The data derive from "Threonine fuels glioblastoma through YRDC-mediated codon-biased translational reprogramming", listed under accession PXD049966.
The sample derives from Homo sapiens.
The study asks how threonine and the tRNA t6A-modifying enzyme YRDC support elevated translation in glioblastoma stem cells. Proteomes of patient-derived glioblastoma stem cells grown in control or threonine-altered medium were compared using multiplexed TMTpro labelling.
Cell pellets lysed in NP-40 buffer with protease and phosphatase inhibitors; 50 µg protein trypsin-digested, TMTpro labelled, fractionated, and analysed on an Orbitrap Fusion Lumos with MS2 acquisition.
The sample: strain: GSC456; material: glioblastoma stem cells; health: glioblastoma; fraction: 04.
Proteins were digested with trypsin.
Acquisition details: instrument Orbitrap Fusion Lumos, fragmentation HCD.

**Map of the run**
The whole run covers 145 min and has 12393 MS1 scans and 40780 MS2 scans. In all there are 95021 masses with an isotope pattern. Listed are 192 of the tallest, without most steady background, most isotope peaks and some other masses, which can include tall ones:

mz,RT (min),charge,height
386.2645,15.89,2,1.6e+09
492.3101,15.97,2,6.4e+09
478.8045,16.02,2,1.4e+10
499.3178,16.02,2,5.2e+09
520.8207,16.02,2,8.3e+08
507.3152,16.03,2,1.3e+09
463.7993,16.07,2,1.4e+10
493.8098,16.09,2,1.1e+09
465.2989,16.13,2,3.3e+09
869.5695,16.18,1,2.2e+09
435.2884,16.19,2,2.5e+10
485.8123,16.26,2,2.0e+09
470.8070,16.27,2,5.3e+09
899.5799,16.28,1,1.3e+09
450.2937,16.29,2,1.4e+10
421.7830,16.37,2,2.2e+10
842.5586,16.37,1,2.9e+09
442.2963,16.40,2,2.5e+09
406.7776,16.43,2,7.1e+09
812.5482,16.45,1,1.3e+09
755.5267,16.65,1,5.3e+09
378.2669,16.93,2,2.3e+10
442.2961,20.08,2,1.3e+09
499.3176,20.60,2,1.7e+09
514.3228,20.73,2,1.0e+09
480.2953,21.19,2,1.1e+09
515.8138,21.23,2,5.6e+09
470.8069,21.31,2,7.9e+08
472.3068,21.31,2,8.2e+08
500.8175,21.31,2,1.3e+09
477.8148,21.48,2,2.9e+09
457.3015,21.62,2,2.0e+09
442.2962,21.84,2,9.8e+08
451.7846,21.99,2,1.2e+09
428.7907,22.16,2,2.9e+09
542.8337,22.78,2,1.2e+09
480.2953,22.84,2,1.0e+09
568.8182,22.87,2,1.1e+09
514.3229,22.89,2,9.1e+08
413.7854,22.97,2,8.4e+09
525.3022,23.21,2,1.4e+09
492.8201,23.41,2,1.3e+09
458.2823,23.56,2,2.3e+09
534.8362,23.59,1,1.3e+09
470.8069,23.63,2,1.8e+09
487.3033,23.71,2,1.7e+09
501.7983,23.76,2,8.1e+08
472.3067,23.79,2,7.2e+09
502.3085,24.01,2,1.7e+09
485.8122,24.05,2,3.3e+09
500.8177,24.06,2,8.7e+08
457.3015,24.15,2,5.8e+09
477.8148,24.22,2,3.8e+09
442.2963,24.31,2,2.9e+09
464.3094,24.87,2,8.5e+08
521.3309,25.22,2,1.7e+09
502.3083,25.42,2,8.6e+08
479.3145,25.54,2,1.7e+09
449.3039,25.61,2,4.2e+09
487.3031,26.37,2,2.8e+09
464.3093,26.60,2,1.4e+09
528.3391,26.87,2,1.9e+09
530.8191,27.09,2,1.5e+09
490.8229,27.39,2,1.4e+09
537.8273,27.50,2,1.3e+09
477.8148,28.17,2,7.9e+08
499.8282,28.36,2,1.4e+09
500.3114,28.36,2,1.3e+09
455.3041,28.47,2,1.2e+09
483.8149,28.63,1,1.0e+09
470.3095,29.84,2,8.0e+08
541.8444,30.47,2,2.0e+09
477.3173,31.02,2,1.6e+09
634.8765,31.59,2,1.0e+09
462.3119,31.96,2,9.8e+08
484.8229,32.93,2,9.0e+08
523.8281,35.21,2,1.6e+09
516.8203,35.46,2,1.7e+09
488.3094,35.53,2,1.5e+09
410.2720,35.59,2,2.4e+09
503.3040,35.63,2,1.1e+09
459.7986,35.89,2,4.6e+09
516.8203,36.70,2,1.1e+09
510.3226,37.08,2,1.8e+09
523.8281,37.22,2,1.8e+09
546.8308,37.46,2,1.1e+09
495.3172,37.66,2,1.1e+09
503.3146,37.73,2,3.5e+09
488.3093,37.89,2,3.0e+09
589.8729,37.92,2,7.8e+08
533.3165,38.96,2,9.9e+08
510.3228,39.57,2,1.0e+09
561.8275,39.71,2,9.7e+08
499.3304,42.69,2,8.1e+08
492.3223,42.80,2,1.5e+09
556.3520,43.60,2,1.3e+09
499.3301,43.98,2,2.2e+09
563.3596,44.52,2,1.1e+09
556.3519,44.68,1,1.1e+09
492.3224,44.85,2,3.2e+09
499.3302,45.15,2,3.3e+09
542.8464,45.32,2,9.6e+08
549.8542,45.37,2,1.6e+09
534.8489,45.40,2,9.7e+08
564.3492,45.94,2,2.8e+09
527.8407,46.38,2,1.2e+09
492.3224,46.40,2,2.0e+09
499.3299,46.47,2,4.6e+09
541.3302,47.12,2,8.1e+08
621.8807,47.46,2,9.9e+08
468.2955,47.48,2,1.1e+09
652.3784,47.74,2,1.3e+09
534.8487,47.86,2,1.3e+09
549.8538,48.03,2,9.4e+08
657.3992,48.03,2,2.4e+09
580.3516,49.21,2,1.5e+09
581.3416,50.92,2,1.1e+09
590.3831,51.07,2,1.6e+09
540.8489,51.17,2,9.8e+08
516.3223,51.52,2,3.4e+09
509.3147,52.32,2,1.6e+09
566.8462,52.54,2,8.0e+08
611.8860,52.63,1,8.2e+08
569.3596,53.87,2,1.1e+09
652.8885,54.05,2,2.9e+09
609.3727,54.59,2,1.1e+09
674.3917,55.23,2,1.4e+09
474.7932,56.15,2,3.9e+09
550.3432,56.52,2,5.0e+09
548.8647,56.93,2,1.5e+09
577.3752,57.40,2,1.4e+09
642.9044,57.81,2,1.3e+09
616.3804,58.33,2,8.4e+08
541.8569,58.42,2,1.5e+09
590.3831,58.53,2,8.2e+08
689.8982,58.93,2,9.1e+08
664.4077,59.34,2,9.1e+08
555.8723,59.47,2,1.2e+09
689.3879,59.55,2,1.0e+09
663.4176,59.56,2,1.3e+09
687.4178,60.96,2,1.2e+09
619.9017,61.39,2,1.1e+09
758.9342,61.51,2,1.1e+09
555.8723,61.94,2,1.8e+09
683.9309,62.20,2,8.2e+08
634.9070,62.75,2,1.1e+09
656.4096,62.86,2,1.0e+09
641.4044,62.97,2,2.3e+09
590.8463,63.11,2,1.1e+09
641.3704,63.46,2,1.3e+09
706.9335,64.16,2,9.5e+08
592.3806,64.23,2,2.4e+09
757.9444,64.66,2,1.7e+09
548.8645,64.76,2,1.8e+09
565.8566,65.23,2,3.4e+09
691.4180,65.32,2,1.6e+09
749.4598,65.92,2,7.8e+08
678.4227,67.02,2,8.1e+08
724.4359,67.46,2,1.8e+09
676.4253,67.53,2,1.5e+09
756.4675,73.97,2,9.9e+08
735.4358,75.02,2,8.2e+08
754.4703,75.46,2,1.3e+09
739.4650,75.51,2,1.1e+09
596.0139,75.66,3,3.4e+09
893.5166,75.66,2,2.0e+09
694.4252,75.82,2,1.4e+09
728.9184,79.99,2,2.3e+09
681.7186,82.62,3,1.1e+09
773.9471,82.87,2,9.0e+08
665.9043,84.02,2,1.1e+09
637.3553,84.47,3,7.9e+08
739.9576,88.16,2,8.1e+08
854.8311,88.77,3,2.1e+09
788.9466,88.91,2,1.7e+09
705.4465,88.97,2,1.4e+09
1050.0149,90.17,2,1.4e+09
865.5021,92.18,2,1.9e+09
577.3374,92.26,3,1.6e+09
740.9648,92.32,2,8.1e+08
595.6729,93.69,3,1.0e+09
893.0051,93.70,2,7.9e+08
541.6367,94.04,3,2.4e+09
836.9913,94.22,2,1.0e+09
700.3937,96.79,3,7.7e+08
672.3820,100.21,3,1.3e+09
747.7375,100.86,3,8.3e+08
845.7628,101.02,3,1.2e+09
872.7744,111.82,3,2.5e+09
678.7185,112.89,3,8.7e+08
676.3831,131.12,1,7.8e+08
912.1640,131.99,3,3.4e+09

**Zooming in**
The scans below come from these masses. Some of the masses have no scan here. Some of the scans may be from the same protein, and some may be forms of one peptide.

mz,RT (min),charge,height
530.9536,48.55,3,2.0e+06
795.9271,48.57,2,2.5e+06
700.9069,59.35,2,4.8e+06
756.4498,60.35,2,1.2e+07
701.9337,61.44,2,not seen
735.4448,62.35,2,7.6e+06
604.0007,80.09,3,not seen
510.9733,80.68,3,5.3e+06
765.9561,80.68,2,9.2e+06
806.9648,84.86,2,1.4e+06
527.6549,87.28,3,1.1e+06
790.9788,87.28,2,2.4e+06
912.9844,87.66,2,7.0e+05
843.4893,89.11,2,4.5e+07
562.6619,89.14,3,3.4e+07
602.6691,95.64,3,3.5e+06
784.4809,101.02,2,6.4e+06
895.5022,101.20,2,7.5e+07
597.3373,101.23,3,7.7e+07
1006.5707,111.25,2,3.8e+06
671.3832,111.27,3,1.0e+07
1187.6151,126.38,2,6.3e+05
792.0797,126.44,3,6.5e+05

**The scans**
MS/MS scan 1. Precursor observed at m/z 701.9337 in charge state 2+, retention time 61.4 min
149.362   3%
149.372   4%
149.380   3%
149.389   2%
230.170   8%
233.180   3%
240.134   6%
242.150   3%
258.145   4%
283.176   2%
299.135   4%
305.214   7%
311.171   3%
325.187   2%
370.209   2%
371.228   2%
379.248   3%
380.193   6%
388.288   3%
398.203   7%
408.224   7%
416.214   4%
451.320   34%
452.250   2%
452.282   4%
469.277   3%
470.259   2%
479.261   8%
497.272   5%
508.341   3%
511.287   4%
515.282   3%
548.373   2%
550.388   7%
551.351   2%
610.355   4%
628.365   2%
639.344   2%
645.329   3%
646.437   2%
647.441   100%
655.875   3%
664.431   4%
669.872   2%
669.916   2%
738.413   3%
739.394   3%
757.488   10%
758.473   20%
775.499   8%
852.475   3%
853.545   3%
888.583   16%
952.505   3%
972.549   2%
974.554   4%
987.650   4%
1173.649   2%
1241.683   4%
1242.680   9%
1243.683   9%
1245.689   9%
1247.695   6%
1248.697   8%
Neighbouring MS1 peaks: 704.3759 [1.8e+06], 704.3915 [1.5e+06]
Interpreted peaks: 451.320 -> y1+ | 550.388 -> y2+ | 647.441 -> y3+ | 775.499 -> y4+ | 888.583 -> y5+ | 987.650 -> y6+ | 258.145 -> b3+ | 416.214 -> b5+ | 515.282 -> b6+ | 628.365 -> b7+ | 757.488 -> y4-H2O+ | 758.473 -> y4-NH3+ | 240.134 -> b3-H2O+ | 311.171 -> b4-H2O+ | 398.203 -> b5-H2O+ | 497.272 -> b6-H2O+ | 610.355 -> b7-H2O+ | 738.413 -> b8-H2O+ | 739.394 -> b8-NH3+ | 242.150 -> int LQ | 325.187 -> int QPV | 371.228 -> int ASVL | 305.214 -> intact tag
Rank 1: VGTASVLQPVK[TMTpro]
Reliability: 99%
Alternative assignments: none in contention
Protein: Transcriptional regulator QRICH1 (QRICH1, Q2TAL8)

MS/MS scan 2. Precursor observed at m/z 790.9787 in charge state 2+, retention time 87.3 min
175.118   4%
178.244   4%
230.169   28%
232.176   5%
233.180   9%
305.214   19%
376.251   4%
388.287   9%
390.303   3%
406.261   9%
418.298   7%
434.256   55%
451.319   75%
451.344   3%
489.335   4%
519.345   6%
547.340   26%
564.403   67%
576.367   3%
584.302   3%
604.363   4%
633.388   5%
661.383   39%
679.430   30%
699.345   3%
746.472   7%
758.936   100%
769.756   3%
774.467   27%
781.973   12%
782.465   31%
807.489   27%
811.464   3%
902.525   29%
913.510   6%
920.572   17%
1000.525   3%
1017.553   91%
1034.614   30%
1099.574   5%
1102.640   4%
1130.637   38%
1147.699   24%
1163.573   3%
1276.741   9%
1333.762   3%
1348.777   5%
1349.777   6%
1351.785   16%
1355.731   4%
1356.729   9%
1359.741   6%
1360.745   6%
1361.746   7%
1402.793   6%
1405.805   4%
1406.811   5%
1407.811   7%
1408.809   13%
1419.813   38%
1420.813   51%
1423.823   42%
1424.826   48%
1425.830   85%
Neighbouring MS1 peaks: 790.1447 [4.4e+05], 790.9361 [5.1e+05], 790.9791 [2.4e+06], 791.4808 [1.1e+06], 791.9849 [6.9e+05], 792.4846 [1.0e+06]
Interpreted peaks: 451.319 -> y1+ | 564.403 -> y2+ | 679.430 -> y3+ | 807.489 -> y4+ | 920.572 -> y5+ | 1034.614 -> y6+ | 1147.699 -> y7+ | 434.256 -> b1+ | 547.340 -> b2+ | 661.383 -> b3+ | 774.467 -> b4+ | 902.525 -> b5+ | 1017.553 -> b6+ | 1130.637 -> b7+ | 1000.525 -> b6-NH3+ | 406.261 -> a1+ | 519.345 -> a2+ | 633.388 -> a3+ | 746.472 -> a4+ | 1102.640 -> a7+ | 781.973 -> precursor-H2O++ | 782.465 -> precursor-NH3++ | 305.214 -> intact tag
Rank 1: [TMTpro]-EINLQDIK[TMTpro]
Reliability: 99%
Alternative assignments: none in contention
Protein: Exocyst complex component 4 (EXOC4, Q96A65)

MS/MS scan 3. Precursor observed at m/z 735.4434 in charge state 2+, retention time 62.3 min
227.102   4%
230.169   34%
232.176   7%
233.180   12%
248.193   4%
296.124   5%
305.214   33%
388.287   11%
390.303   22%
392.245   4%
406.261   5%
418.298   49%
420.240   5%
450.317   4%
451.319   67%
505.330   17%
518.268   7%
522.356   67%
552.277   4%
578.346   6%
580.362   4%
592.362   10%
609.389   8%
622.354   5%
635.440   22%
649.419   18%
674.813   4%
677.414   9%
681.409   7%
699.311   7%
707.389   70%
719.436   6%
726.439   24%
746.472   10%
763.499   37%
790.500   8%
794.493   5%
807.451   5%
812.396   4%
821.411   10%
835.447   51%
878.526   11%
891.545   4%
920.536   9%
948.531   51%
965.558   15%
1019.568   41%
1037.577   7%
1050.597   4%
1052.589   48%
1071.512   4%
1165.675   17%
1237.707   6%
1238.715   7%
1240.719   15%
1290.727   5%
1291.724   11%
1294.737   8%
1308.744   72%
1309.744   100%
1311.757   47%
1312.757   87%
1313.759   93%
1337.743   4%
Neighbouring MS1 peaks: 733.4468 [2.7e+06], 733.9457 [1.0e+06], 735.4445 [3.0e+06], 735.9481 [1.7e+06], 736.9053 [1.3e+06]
Interpreted peaks: 451.319 -> y1+ | 522.356 -> y2+ | 635.440 -> y3+ | 763.499 -> y4+ | 878.526 -> y5+ | 965.558 -> y6+ | 1052.589 -> y7+ | 418.298 -> b1+ | 505.330 -> b2+ | 592.362 -> b3+ | 707.389 -> b4+ | 835.447 -> b5+ | 948.531 -> b6+ | 1019.568 -> b7+ | 746.472 -> y4-NH3+ | 390.303 -> a1+ | 807.451 -> a5+ | 920.536 -> a6+ | 726.439 -> precursor-H2O++ | 305.214 -> intact tag
Rank 1: [TMTpro]-LSSDQIAK[TMTpro]
Reliability: 99%
Alternative assignments: none in contention
Protein: Phosphatidate phosphatase LPIN2 (LPIN2, Q92539)

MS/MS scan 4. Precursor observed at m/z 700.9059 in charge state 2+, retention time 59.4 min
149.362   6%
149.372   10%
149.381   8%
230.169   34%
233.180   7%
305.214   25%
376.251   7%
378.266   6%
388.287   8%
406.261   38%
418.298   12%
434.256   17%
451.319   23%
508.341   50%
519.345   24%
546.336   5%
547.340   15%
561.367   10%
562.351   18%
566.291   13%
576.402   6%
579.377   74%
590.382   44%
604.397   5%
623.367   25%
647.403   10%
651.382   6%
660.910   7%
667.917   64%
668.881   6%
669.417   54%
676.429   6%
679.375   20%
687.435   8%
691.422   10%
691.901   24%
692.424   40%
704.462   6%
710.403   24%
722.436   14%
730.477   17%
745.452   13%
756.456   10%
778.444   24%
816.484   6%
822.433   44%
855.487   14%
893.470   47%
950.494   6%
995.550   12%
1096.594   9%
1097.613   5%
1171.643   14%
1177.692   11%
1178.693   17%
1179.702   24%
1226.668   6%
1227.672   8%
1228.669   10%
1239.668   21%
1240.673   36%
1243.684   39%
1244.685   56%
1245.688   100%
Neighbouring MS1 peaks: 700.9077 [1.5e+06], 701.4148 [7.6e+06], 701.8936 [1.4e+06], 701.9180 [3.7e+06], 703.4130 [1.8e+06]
Interpreted peaks: 451.319 -> y1+ | 508.341 -> y2+ | 623.367 -> y3+ | 722.436 -> y4+ | 995.550 -> y6+ | 406.261 -> b1+ | 566.291 -> b2+ | 679.375 -> b3+ | 778.444 -> b4+ | 893.470 -> b5+ | 950.494 -> b6+ | 378.266 -> a1+ | 651.382 -> a3+ | 691.901 -> precursor-H2O++ | 305.214 -> intact tag
Rank 1: [TMTpro]-TC[Carbamidomethyl]LVDGK[TMTpro]
Reliability: 50%
Alternative assignments: [TMTpro]-TC[Carbamidomethyl]IVDGK[TMTpro] (50%)
Protein: Transcription factor SOX-5 (SOX5, P35711) (or a close relative)

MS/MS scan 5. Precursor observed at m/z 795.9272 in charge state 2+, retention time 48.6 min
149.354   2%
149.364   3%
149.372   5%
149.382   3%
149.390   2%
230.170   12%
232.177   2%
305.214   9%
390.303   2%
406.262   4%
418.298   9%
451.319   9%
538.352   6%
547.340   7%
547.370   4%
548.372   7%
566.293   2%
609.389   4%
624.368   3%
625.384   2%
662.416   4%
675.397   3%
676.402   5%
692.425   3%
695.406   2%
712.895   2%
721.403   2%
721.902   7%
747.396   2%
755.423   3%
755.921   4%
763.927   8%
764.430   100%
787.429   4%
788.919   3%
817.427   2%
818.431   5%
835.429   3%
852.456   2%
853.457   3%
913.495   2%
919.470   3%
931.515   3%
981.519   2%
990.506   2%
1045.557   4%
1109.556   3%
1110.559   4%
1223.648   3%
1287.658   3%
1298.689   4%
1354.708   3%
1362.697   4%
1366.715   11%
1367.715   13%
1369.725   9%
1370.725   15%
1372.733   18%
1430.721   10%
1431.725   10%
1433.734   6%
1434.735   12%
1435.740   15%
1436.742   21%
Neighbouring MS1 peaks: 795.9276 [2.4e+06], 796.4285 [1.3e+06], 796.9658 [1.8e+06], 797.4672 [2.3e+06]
Interpreted peaks: 451.319 -> y1+ | 538.352 -> y2+ | 609.389 -> y3+ | 418.298 -> b1+ | 547.340 -> b2+ | 675.397 -> b3+ | 835.429 -> b4+ | 692.425 -> y4-CH4SO+ | 852.456 -> y5-CH4SO+ | 1109.556 -> y7-CH4SO+ | 390.303 -> a1+ | 763.927 -> precursor-CH4SO++ | 305.214 -> intact tag | 1110.559 -> y7-CH4SO+ 13C
Rank 1: [TMTpro]-LEQC[Carbamidomethyl]M[Oxidation]ASK[TMTpro]
Reliability: 90%
Alternative assignments: none in contention
Protein: Exocyst complex component 4 (EXOC4, Q96A65)

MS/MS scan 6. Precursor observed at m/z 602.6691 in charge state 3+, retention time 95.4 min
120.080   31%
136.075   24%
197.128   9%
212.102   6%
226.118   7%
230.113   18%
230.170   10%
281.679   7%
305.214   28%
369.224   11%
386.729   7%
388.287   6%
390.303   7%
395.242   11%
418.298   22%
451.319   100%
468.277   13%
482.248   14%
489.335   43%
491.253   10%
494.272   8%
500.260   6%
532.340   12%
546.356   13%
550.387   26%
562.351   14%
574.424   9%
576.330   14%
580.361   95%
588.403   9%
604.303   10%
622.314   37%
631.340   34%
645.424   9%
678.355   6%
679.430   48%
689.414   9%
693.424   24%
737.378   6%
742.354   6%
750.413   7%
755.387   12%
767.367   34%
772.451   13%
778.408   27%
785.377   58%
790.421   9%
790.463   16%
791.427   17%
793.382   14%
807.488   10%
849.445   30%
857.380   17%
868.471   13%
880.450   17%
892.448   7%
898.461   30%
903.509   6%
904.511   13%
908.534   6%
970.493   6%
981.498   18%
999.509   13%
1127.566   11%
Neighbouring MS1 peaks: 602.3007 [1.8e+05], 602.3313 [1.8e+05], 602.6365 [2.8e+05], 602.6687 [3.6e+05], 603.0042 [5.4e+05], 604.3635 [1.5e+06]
Interpreted peaks: 451.319 -> y1+ | 580.361 -> y2+ | 679.430 -> y3+ | 807.488 -> y4+ | 908.534 -> y5+ | 622.314 -> b2+ | 785.377 -> b3+ | 898.461 -> b4+ | 999.509 -> b5+ | 1127.566 -> b6+ | 562.351 -> y2-H2O+ | 281.679 -> y2-H2O++ | 790.463 -> y4-NH3+ | 395.242 -> y4-H2O++ | 604.303 -> b2-H2O+ | 767.367 -> b3-H2O+ | 880.450 -> b4-H2O+ | 981.498 -> b5-H2O+ | 212.102 -> int TQ-H2O | 230.113 -> int TQ | 136.075 -> immonium Y | 305.214 -> intact tag
Rank 1: [TMTpro]-W[Oxidation]DYLTQVEK[TMTpro]
Reliability: 75%
Alternative assignments: none in contention
Protein: Calcyclin-binding protein (CACYBP, Q9HB71), if the peptide is right

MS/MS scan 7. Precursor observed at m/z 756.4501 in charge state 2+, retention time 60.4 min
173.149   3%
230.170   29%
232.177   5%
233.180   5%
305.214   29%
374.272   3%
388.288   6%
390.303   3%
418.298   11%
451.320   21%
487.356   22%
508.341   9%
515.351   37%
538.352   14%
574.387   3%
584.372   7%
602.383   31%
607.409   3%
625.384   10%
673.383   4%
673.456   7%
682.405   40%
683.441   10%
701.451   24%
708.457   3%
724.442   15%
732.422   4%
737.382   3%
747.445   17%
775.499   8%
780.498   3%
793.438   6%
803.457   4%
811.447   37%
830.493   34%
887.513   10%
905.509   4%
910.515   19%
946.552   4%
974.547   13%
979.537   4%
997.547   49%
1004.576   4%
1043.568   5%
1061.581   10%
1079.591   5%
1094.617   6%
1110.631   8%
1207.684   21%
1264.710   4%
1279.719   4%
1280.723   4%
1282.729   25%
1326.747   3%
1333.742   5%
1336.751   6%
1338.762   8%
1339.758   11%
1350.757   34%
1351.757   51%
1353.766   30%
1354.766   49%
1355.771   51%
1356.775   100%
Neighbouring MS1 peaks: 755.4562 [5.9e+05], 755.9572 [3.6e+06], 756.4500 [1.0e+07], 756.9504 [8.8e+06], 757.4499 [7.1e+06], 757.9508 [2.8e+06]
Interpreted peaks: 451.320 -> y1+ | 538.352 -> y2+ | 625.384 -> y3+ | 682.405 -> y4+ | 811.447 -> y5+ | 910.515 -> y6+ | 997.547 -> y7+ | 1110.631 -> y8+ | 515.351 -> b2+ | 602.383 -> b3+ | 701.451 -> b4+ | 830.493 -> b5+ | 887.513 -> b6+ | 974.547 -> b7+ | 1061.581 -> b8+ | 793.438 -> y5-H2O+ | 979.537 -> y7-H2O+ | 584.372 -> b3-H2O+ | 683.441 -> b4-H2O+ | 1043.568 -> b8-H2O+ | 374.272 -> a1+ | 487.356 -> a2+ | 574.387 -> a3+ | 673.456 -> a4+ | 946.552 -> a7+ | 747.445 -> precursor-H2O++ | 305.214 -> intact tag
Rank 1: [TMTpro]-PISVEGSSK[TMTpro]
Reliability: 99%
Alternative assignments: none in contention
Protein: Calcyclin-binding protein (CACYBP, Q9HB71)

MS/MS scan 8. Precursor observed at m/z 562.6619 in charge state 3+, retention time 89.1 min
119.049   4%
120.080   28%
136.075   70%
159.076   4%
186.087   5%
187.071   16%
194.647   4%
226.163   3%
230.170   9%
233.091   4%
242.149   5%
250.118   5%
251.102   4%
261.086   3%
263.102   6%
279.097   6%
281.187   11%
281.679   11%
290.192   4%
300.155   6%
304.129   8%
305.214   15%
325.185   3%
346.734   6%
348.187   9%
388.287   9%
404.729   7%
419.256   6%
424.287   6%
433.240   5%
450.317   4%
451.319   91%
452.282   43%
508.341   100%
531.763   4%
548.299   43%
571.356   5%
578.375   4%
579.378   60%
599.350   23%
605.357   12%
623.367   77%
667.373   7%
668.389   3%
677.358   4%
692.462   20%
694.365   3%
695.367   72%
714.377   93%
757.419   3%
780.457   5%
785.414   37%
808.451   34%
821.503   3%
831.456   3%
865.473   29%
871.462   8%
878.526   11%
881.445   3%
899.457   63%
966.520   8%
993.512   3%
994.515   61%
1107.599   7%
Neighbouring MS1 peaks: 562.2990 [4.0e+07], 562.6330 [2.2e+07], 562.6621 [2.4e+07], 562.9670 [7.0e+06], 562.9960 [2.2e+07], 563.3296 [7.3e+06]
Interpreted peaks: 451.319 -> y1+ | 226.163 -> y1++ | 579.378 -> y2+ | 290.192 -> y2++ | 692.462 -> y3+ | 346.734 -> y3++ | 821.503 -> y4+ | 878.526 -> y5+ | 419.256 -> b1+ | 548.299 -> b2+ | 695.367 -> b3+ | 808.451 -> b4+ | 865.473 -> b5+ | 994.515 -> b6+ | 1107.599 -> b7+ | 281.679 -> y2-NH3++ | 677.358 -> b3-H2O+ | 667.373 -> a3+ | 780.457 -> a4+ | 966.520 -> a6+ | 159.076 -> int GE-CO | 187.071 -> int GE | 242.149 -> int LQ | 300.155 -> int LGE | 120.080 -> immonium F | 305.214 -> intact tag
Rank 1: [TMTpro]-NEFLGELQK[TMTpro]
Reliability: 99%
Alternative assignments: none in contention
Protein: Septin-11 (SEPTIN11, Q9NVA2) (or a close relative)

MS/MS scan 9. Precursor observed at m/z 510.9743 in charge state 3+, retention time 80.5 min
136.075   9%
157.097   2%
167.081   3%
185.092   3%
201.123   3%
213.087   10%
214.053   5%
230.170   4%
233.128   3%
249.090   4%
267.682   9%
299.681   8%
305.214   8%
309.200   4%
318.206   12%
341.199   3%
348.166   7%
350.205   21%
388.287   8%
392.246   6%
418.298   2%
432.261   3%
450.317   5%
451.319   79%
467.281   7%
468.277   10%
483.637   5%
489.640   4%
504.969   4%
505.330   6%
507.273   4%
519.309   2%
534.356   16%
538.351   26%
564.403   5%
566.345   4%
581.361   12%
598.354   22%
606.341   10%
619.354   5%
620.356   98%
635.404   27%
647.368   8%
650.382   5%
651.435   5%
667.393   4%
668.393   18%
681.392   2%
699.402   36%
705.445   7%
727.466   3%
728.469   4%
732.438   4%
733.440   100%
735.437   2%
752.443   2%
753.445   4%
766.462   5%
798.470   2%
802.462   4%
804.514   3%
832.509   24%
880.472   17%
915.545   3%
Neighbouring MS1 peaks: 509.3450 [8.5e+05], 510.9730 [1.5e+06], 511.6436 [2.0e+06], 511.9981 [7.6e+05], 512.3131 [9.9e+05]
Interpreted peaks: 451.319 -> y1+ | 598.354 -> y2+ | 299.681 -> y2++ | 699.402 -> y3+ | 350.205 -> y3++ | 798.470 -> y4+ | 392.246 -> b1+ | 505.330 -> b2+ | 620.356 -> b3+ | 733.440 -> b4+ | 832.509 -> b5+ | 534.356 -> y2-CH4SO+ | 267.682 -> y2-CH4SO++ | 635.404 -> y3-CH4SO+ | 681.392 -> y3-H2O+ | 318.206 -> y3-CH4SO++ | 341.199 -> y3-H2O++ | 915.545 -> b6-H2O+ | 705.445 -> a4+ | 804.514 -> a5+ | 489.640 -> precursor-CH4SO+++ | 504.969 -> precursor-H2O+++ | 201.123 -> int VT | 249.090 -> int TM[Oxidation] | 305.214 -> intact tag
Rank 1: [TMTpro]-SLDLVTM[Oxidation]K[TMTpro]
Reliability: 99%
Alternative assignments: none in contention
Protein: Septin-11 (SEPTIN11, Q9NVA2) (or a close relative)

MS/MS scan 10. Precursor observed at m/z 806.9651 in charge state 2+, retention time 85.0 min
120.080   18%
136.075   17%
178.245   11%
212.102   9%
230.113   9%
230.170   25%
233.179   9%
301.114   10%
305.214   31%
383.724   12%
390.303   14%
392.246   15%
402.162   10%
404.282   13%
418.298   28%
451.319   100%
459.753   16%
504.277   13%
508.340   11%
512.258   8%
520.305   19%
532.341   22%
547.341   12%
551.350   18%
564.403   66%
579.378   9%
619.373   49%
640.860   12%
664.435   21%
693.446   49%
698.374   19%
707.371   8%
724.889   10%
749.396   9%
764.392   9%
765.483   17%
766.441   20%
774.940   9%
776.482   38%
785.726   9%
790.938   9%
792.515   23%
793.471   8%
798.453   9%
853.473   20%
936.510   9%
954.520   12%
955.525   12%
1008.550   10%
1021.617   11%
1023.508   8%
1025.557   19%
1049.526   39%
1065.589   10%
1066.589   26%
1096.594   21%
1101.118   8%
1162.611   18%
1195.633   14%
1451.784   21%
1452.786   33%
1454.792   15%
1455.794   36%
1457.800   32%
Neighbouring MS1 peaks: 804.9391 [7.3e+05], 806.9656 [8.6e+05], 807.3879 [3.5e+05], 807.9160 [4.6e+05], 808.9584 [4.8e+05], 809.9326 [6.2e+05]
Interpreted peaks: 451.319 -> y1+ | 564.403 -> y2+ | 793.471 -> y4+ | 1066.589 -> y6+ | 1195.633 -> y7+ | 418.298 -> b1+ | 547.341 -> b2+ | 707.371 -> b3+ | 1049.526 -> b6+ | 1162.611 -> b7+ | 390.303 -> a1+ | 798.453 -> precursor-NH3++ | 305.214 -> intact tag
Rank 1: [TMTpro]-IEC[Carbamidomethyl]LNDIK[TMTpro]
Reliability: 99%
Alternative assignments: none in contention
Protein: Phosphatidate phosphatase LPIN2 (LPIN2, Q92539)
Further peaks fit a co-eluting peptide: [TMTpro]-SQVFSTAADGQTQVEIK[TMTpro], 3+, precursor 806.44. Ions: 520.305 -> b2+ | 619.373 -> b3+ | 693.446 -> y3+ | 766.441 -> b4+ | 792.515 -> y4+ | 853.473 -> b5+ | 954.520 -> b6+ | 1021.617 -> y6+ | 1025.557 -> b7+ | 1096.594 -> b8+

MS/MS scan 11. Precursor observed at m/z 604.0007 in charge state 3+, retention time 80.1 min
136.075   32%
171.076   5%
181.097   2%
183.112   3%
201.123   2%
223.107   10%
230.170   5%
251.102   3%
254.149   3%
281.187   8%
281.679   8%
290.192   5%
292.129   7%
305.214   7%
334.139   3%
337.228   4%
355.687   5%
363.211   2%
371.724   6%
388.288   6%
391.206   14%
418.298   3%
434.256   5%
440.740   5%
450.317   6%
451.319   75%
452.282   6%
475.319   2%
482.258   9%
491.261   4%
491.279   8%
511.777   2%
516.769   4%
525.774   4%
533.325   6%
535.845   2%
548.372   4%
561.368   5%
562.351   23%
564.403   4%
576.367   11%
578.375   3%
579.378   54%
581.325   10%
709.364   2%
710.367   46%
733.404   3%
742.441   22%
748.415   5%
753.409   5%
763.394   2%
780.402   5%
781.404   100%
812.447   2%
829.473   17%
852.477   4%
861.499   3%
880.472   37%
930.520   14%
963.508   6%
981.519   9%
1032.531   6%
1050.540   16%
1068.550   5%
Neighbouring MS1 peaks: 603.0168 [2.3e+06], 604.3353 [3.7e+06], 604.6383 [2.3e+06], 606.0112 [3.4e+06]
Interpreted peaks: 451.319 -> y1+ | 579.378 -> y2+ | 290.192 -> y2++ | 742.441 -> y3+ | 371.724 -> y3++ | 829.473 -> y4+ | 930.520 -> y5+ | 452.282 -> b1+ | 581.325 -> b2+ | 710.367 -> b3+ | 781.404 -> b4+ | 880.472 -> b5+ | 981.519 -> b6+ | 1068.550 -> b7+ | 561.368 -> y2-H2O+ | 562.351 -> y2-NH3+ | 281.679 -> y2-NH3++ | 363.211 -> y3-NH3++ | 812.447 -> y4-NH3+ | 763.394 -> b4-H2O+ | 963.508 -> b6-H2O+ | 1050.540 -> b7-H2O+ | 753.409 -> a4+ | 852.477 -> a5+ | 183.112 -> int VT-H2O | 201.123 -> int VT | 223.107 -> int SY-CO | 251.102 -> int SY | 292.129 -> int YQ | 136.075 -> immonium Y | 305.214 -> intact tag
Rank 1: [TMTpro]-FEEAVTSYQK[TMTpro]
Reliability: 99%
Alternative assignments: none in contention
Protein: Small glutamine-rich tetratricopeptide repeat-containing protein beta (SGTB, Q96EQ0)

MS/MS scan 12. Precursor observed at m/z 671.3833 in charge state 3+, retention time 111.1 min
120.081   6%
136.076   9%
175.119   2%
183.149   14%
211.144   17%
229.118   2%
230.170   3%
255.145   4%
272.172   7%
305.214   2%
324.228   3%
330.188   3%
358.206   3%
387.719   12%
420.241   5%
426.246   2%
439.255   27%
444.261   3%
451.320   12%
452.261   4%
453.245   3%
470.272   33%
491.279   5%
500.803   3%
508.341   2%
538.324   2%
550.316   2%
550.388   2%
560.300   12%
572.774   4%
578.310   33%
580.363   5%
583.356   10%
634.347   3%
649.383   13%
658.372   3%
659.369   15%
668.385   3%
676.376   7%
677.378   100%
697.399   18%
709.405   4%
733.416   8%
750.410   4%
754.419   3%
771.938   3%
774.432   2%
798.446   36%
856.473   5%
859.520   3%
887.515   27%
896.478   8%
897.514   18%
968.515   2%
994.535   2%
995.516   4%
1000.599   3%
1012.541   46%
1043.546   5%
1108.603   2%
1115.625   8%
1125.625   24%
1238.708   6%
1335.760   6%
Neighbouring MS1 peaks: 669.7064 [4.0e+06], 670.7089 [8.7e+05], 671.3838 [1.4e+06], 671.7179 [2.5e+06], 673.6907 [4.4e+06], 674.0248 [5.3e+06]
Interpreted peaks: 175.119 -> y1+ | 272.172 -> y2+ | 470.272 -> y4+ | 583.356 -> y5+ | 697.399 -> y6+ | 798.446 -> y7+ | 897.514 -> y8+ | 1012.541 -> y9+ | 1125.625 -> y10+ | 1238.708 -> y11+ | 1335.760 -> y12+ | 668.385 -> y12++ | 420.241 -> b1+ | 491.279 -> b2+ | 578.310 -> b3+ | 677.378 -> b4+ | 774.432 -> b5+ | 887.515 -> b6+ | 1000.599 -> b7+ | 1115.625 -> b8+ | 255.145 -> y2-NH3+ | 452.261 -> y4-H2O+ | 453.245 -> y4-NH3+ | 994.535 -> y9-H2O+ | 995.516 -> y9-NH3+ | 1108.603 -> y10-NH3+ | 709.405 -> y13-NH3++ | 560.300 -> b3-H2O+ | 659.369 -> b4-H2O+ | 550.316 -> a3+ | 649.383 -> a4+ | 859.520 -> a6+ | 183.149 -> int PL-CO | 211.144 -> int PL | 229.118 -> int ID | 324.228 -> int PLI | 439.255 -> int PLID | 538.324 -> int PLIDV | 305.214 -> intact tag
Rank 1: [TMTpro]-DASVPLIDVTNLPTPR
Reliability: 99%
Alternative assignments: none in contention
Protein: Exocyst complex component 4 (EXOC4, Q96A65)

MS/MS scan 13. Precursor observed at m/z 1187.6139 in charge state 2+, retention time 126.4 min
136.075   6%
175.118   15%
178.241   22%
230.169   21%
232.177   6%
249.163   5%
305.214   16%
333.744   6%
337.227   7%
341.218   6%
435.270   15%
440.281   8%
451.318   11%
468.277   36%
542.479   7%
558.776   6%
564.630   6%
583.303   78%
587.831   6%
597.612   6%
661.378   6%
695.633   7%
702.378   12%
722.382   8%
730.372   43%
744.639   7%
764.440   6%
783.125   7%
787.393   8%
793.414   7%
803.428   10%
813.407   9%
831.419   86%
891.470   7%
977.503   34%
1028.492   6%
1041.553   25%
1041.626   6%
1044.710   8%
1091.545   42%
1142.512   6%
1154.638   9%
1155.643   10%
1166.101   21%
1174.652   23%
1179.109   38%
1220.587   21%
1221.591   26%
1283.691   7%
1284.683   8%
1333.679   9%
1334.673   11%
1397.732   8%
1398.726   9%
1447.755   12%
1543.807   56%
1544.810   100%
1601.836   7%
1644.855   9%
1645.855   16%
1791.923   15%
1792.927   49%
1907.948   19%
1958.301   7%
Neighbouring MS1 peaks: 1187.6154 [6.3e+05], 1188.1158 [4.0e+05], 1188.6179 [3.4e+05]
Interpreted peaks: 175.118 -> y1+ | 435.270 -> y3+ | 722.382 -> y6+ | 793.414 -> y7+ | 977.503 -> y9+ | 1091.545 -> y10+ | 1220.587 -> y11+ | 1333.679 -> y12+ | 1543.807 -> y14+ | 1644.855 -> y15+ | 1791.923 -> y16+ | 468.277 -> b1+ | 583.303 -> b2+ | 730.372 -> b3+ | 831.419 -> b4+ | 1041.553 -> b6+ | 1154.638 -> b7+ | 1283.691 -> b8+ | 1397.732 -> b9+ | 813.407 -> b4-H2O+ | 440.281 -> a1+ | 702.378 -> a3+ | 803.428 -> a4+ | 1179.109 -> precursor-NH3++ | 136.075 -> immonium Y | 305.214 -> intact tag | 1155.643 -> b7+ 13C | 1221.591 -> y11+ 13C | 1284.683 -> b8+ 13C | 1334.673 -> y12+ 13C | 1398.726 -> b9+ 13C | 1544.810 -> y14+ 13C | 1645.855 -> y15+ 13C
Rank 1: [TMTpro]-YDFTPLIENPSATGEFLR
Reliability: 99%
Alternative assignments: none in contention
Protein: NFX1-type zinc finger-containing protein 1 (ZNFX1, Q9P2E3)

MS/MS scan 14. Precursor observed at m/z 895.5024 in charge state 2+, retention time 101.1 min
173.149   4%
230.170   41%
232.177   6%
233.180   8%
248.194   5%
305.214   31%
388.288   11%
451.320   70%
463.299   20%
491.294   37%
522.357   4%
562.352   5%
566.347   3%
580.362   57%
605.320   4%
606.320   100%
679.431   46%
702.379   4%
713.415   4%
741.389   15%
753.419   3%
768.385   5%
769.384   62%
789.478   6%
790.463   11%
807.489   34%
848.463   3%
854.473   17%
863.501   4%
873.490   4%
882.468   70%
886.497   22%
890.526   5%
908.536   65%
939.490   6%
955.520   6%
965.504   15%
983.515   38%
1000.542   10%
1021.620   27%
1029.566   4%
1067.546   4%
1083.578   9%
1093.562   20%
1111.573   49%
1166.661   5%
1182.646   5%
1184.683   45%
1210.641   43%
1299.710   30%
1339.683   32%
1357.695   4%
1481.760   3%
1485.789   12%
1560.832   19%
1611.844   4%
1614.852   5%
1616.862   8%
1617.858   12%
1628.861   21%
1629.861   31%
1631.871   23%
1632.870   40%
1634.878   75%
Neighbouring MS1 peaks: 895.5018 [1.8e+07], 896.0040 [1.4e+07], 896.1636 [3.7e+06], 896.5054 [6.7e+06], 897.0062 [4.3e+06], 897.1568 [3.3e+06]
Interpreted peaks: 451.320 -> y1+ | 580.362 -> y2+ | 679.431 -> y3+ | 807.489 -> y4+ | 908.536 -> y5+ | 1021.620 -> y6+ | 1184.683 -> y7+ | 1299.710 -> y8+ | 491.294 -> b1+ | 606.320 -> b2+ | 769.384 -> b3+ | 882.468 -> b4+ | 983.515 -> b5+ | 1111.573 -> b6+ | 1210.641 -> b7+ | 1339.683 -> b8+ | 562.352 -> y2-H2O+ | 789.478 -> y4-H2O+ | 790.463 -> y4-NH3+ | 890.526 -> y5-H2O+ | 965.504 -> b5-H2O+ | 1093.562 -> b6-H2O+ | 463.299 -> a1+ | 741.389 -> a3+ | 854.473 -> a4+ | 955.520 -> a5+ | 1083.578 -> a6+ | 1182.646 -> a7+ | 886.497 -> precursor-H2O++ | 305.214 -> intact tag
Rank 1: [TMTpro]-WDYLTQVEK[TMTpro]
Reliability: 99%
Alternative assignments: none in contention
Protein: Calcyclin-binding protein (CACYBP, Q9HB71)

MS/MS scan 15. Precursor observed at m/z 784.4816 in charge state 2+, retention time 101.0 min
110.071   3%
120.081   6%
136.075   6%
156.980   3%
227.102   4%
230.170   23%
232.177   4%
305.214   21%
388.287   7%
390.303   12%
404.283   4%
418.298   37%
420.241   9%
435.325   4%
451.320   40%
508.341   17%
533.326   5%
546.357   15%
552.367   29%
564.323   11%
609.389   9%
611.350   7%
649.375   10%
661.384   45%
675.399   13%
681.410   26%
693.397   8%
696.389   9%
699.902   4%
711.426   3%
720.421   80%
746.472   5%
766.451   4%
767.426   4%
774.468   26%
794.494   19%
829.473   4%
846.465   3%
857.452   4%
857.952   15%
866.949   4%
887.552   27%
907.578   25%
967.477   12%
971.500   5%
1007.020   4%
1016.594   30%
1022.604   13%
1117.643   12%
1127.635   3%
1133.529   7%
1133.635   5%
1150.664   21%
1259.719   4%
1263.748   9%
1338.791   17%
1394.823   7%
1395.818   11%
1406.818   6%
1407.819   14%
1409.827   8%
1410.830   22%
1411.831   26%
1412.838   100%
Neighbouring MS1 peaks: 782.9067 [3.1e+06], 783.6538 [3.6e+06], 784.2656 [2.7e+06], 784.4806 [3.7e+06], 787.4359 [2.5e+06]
Interpreted peaks: 451.320 -> y1+ | 552.367 -> y2+ | 681.410 -> y3+ | 794.494 -> y4+ | 907.578 -> y5+ | 1022.604 -> y6+ | 1150.664 -> y7+ | 418.298 -> b1+ | 546.357 -> b2+ | 661.384 -> b3+ | 774.468 -> b4+ | 887.552 -> b5+ | 1016.594 -> b6+ | 1117.643 -> b7+ | 1133.635 -> y7-NH3+ | 390.303 -> a1+ | 746.472 -> a4+ | 305.214 -> intact tag
Rank 1: [TMTpro]-LQDLLETK[TMTpro]
Reliability: 99%
Alternative assignments: none in contention
Protein: Protein CIP2A (CIP2A, Q8TCG1)

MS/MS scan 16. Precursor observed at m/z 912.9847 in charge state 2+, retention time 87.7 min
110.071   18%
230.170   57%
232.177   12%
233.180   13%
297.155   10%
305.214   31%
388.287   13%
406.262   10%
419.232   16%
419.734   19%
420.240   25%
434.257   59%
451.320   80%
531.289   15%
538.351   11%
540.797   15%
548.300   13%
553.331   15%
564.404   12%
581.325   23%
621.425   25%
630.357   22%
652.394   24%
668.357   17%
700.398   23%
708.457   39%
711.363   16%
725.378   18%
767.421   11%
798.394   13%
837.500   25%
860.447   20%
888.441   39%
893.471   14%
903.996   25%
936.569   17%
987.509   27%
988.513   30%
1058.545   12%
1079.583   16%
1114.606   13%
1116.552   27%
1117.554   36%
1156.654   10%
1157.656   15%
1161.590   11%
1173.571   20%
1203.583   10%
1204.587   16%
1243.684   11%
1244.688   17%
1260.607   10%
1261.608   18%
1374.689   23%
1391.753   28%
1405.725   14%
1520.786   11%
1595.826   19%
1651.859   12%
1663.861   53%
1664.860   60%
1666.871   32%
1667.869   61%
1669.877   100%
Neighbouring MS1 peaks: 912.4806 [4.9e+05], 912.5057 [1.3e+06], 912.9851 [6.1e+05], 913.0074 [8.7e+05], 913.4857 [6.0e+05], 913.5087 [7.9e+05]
Interpreted peaks: 451.320 -> y1+ | 538.351 -> y2+ | 652.394 -> y3+ | 767.421 -> y4+ | 1114.606 -> y7+ | 1405.725 -> y10+ | 420.240 -> b1+ | 548.300 -> b3+ | 711.363 -> b4+ | 798.394 -> b5+ | 1058.545 -> b7+ | 1173.571 -> b8+ | 893.471 -> b6-H2O+ | 305.214 -> intact tag
Rank 1: [TMTpro]-DGAYSLFDNSK[TMTpro]
Reliability: 99%
Alternative assignments: none in contention
Protein: Mediator of RNA polymerase II transcription subunit 14 (MED14, O60244)
Further peaks fit a co-eluting peptide: [TMTpro]-EFSGYVESGLK[TMTpro], 2+, precursor 912.51. Ions: 564.404 -> y2+ | 581.325 -> b2+ | 621.425 -> y3+ | 668.357 -> b3+ | 708.457 -> y4+ | 725.378 -> b4+ | 837.500 -> y5+ | 888.441 -> b5+ | 936.569 -> y6+ | 987.509 -> b6+ | 1116.552 -> b7+ | 1156.654 -> y8+ | 1203.583 -> b8+ | 1243.684 -> y9+ | 1260.607 -> b9+

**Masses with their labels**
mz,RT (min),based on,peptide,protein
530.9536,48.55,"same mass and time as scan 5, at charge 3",[TMTpro]-LEQC[Carbamidomethyl]M[Oxidation]ASK[TMTpro],EXOC4
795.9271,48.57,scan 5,[TMTpro]-LEQC[Carbamidomethyl]M[Oxidation]ASK[TMTpro],EXOC4
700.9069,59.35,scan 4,[TMTpro]-TC[Carbamidomethyl]LVDGK[TMTpro] (I or L uncertain),SOX5 (or a close relative)
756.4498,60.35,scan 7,[TMTpro]-PISVEGSSK[TMTpro],CACYBP
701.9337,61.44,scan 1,VGTASVLQPVK[TMTpro],QRICH1
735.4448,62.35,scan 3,[TMTpro]-LSSDQIAK[TMTpro],LPIN2
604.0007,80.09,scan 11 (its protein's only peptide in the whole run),[TMTpro]-FEEAVTSYQK[TMTpro],SGTB (rests on one peptide)
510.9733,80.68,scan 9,[TMTpro]-SLDLVTM[Oxidation]K[TMTpro],SEPTIN11 (or a close relative)
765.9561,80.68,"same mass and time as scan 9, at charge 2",[TMTpro]-SLDLVTM[Oxidation]K[TMTpro],SEPTIN11 (or a close relative)
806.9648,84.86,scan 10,[TMTpro]-IEC[Carbamidomethyl]LNDIK[TMTpro],LPIN2
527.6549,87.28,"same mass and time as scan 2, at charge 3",[TMTpro]-EINLQDIK[TMTpro],EXOC4
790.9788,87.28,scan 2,[TMTpro]-EINLQDIK[TMTpro],EXOC4
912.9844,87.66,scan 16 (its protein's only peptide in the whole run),[TMTpro]-DGAYSLFDNSK[TMTpro],MED14 (rests on one peptide)
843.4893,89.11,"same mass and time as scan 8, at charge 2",[TMTpro]-NEFLGELQK[TMTpro],SEPTIN11 (or a close relative)
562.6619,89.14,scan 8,[TMTpro]-NEFLGELQK[TMTpro],SEPTIN11 (or a close relative)
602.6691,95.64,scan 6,[TMTpro]-W[Oxidation]DYLTQVEK[TMTpro] (uncertain),"CACYBP, if the peptide is right"
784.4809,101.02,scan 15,[TMTpro]-LQDLLETK[TMTpro],CIP2A
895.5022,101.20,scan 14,[TMTpro]-WDYLTQVEK[TMTpro],CACYBP
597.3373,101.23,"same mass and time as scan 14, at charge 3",[TMTpro]-WDYLTQVEK[TMTpro],CACYBP
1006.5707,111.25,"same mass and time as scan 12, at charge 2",[TMTpro]-DASVPLIDVTNLPTPR,EXOC4
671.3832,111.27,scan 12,[TMTpro]-DASVPLIDVTNLPTPR,EXOC4
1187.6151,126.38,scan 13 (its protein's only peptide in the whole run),[TMTpro]-YDFTPLIENPSATGEFLR,ZNFX1 (rests on one peptide)
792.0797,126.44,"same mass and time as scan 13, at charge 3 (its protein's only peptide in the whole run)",[TMTpro]-YDFTPLIENPSATGEFLR,ZNFX1 (rests on one peptide)

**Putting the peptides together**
- Scans 2, 5 and 12: 3 peptides of Exocyst complex component 4 (EXOC4, Q96A65). These scans cover residues 141-148, 224-239 and 257-264 of its 974 residues.
- Scans 3 and 10: 2 peptides of Phosphatidate phosphatase LPIN2 (LPIN2, Q92539). These scans cover residues 641-648 and 788-795 of its 896 residues.
- Scans 7 and 14: 2 peptides of Calcyclin-binding protein (CACYBP, Q9HB71). These scans cover residues 135-143 and 163-171 of its 228 residues. Scan 6 may belong here too.
- Scans 8 and 9: 2 peptides of Septin-11 (SEPTIN11, Q9NVA2). These scans cover residues 163-170 and 328-336 of its 429 residues. Each could also come from a close relative.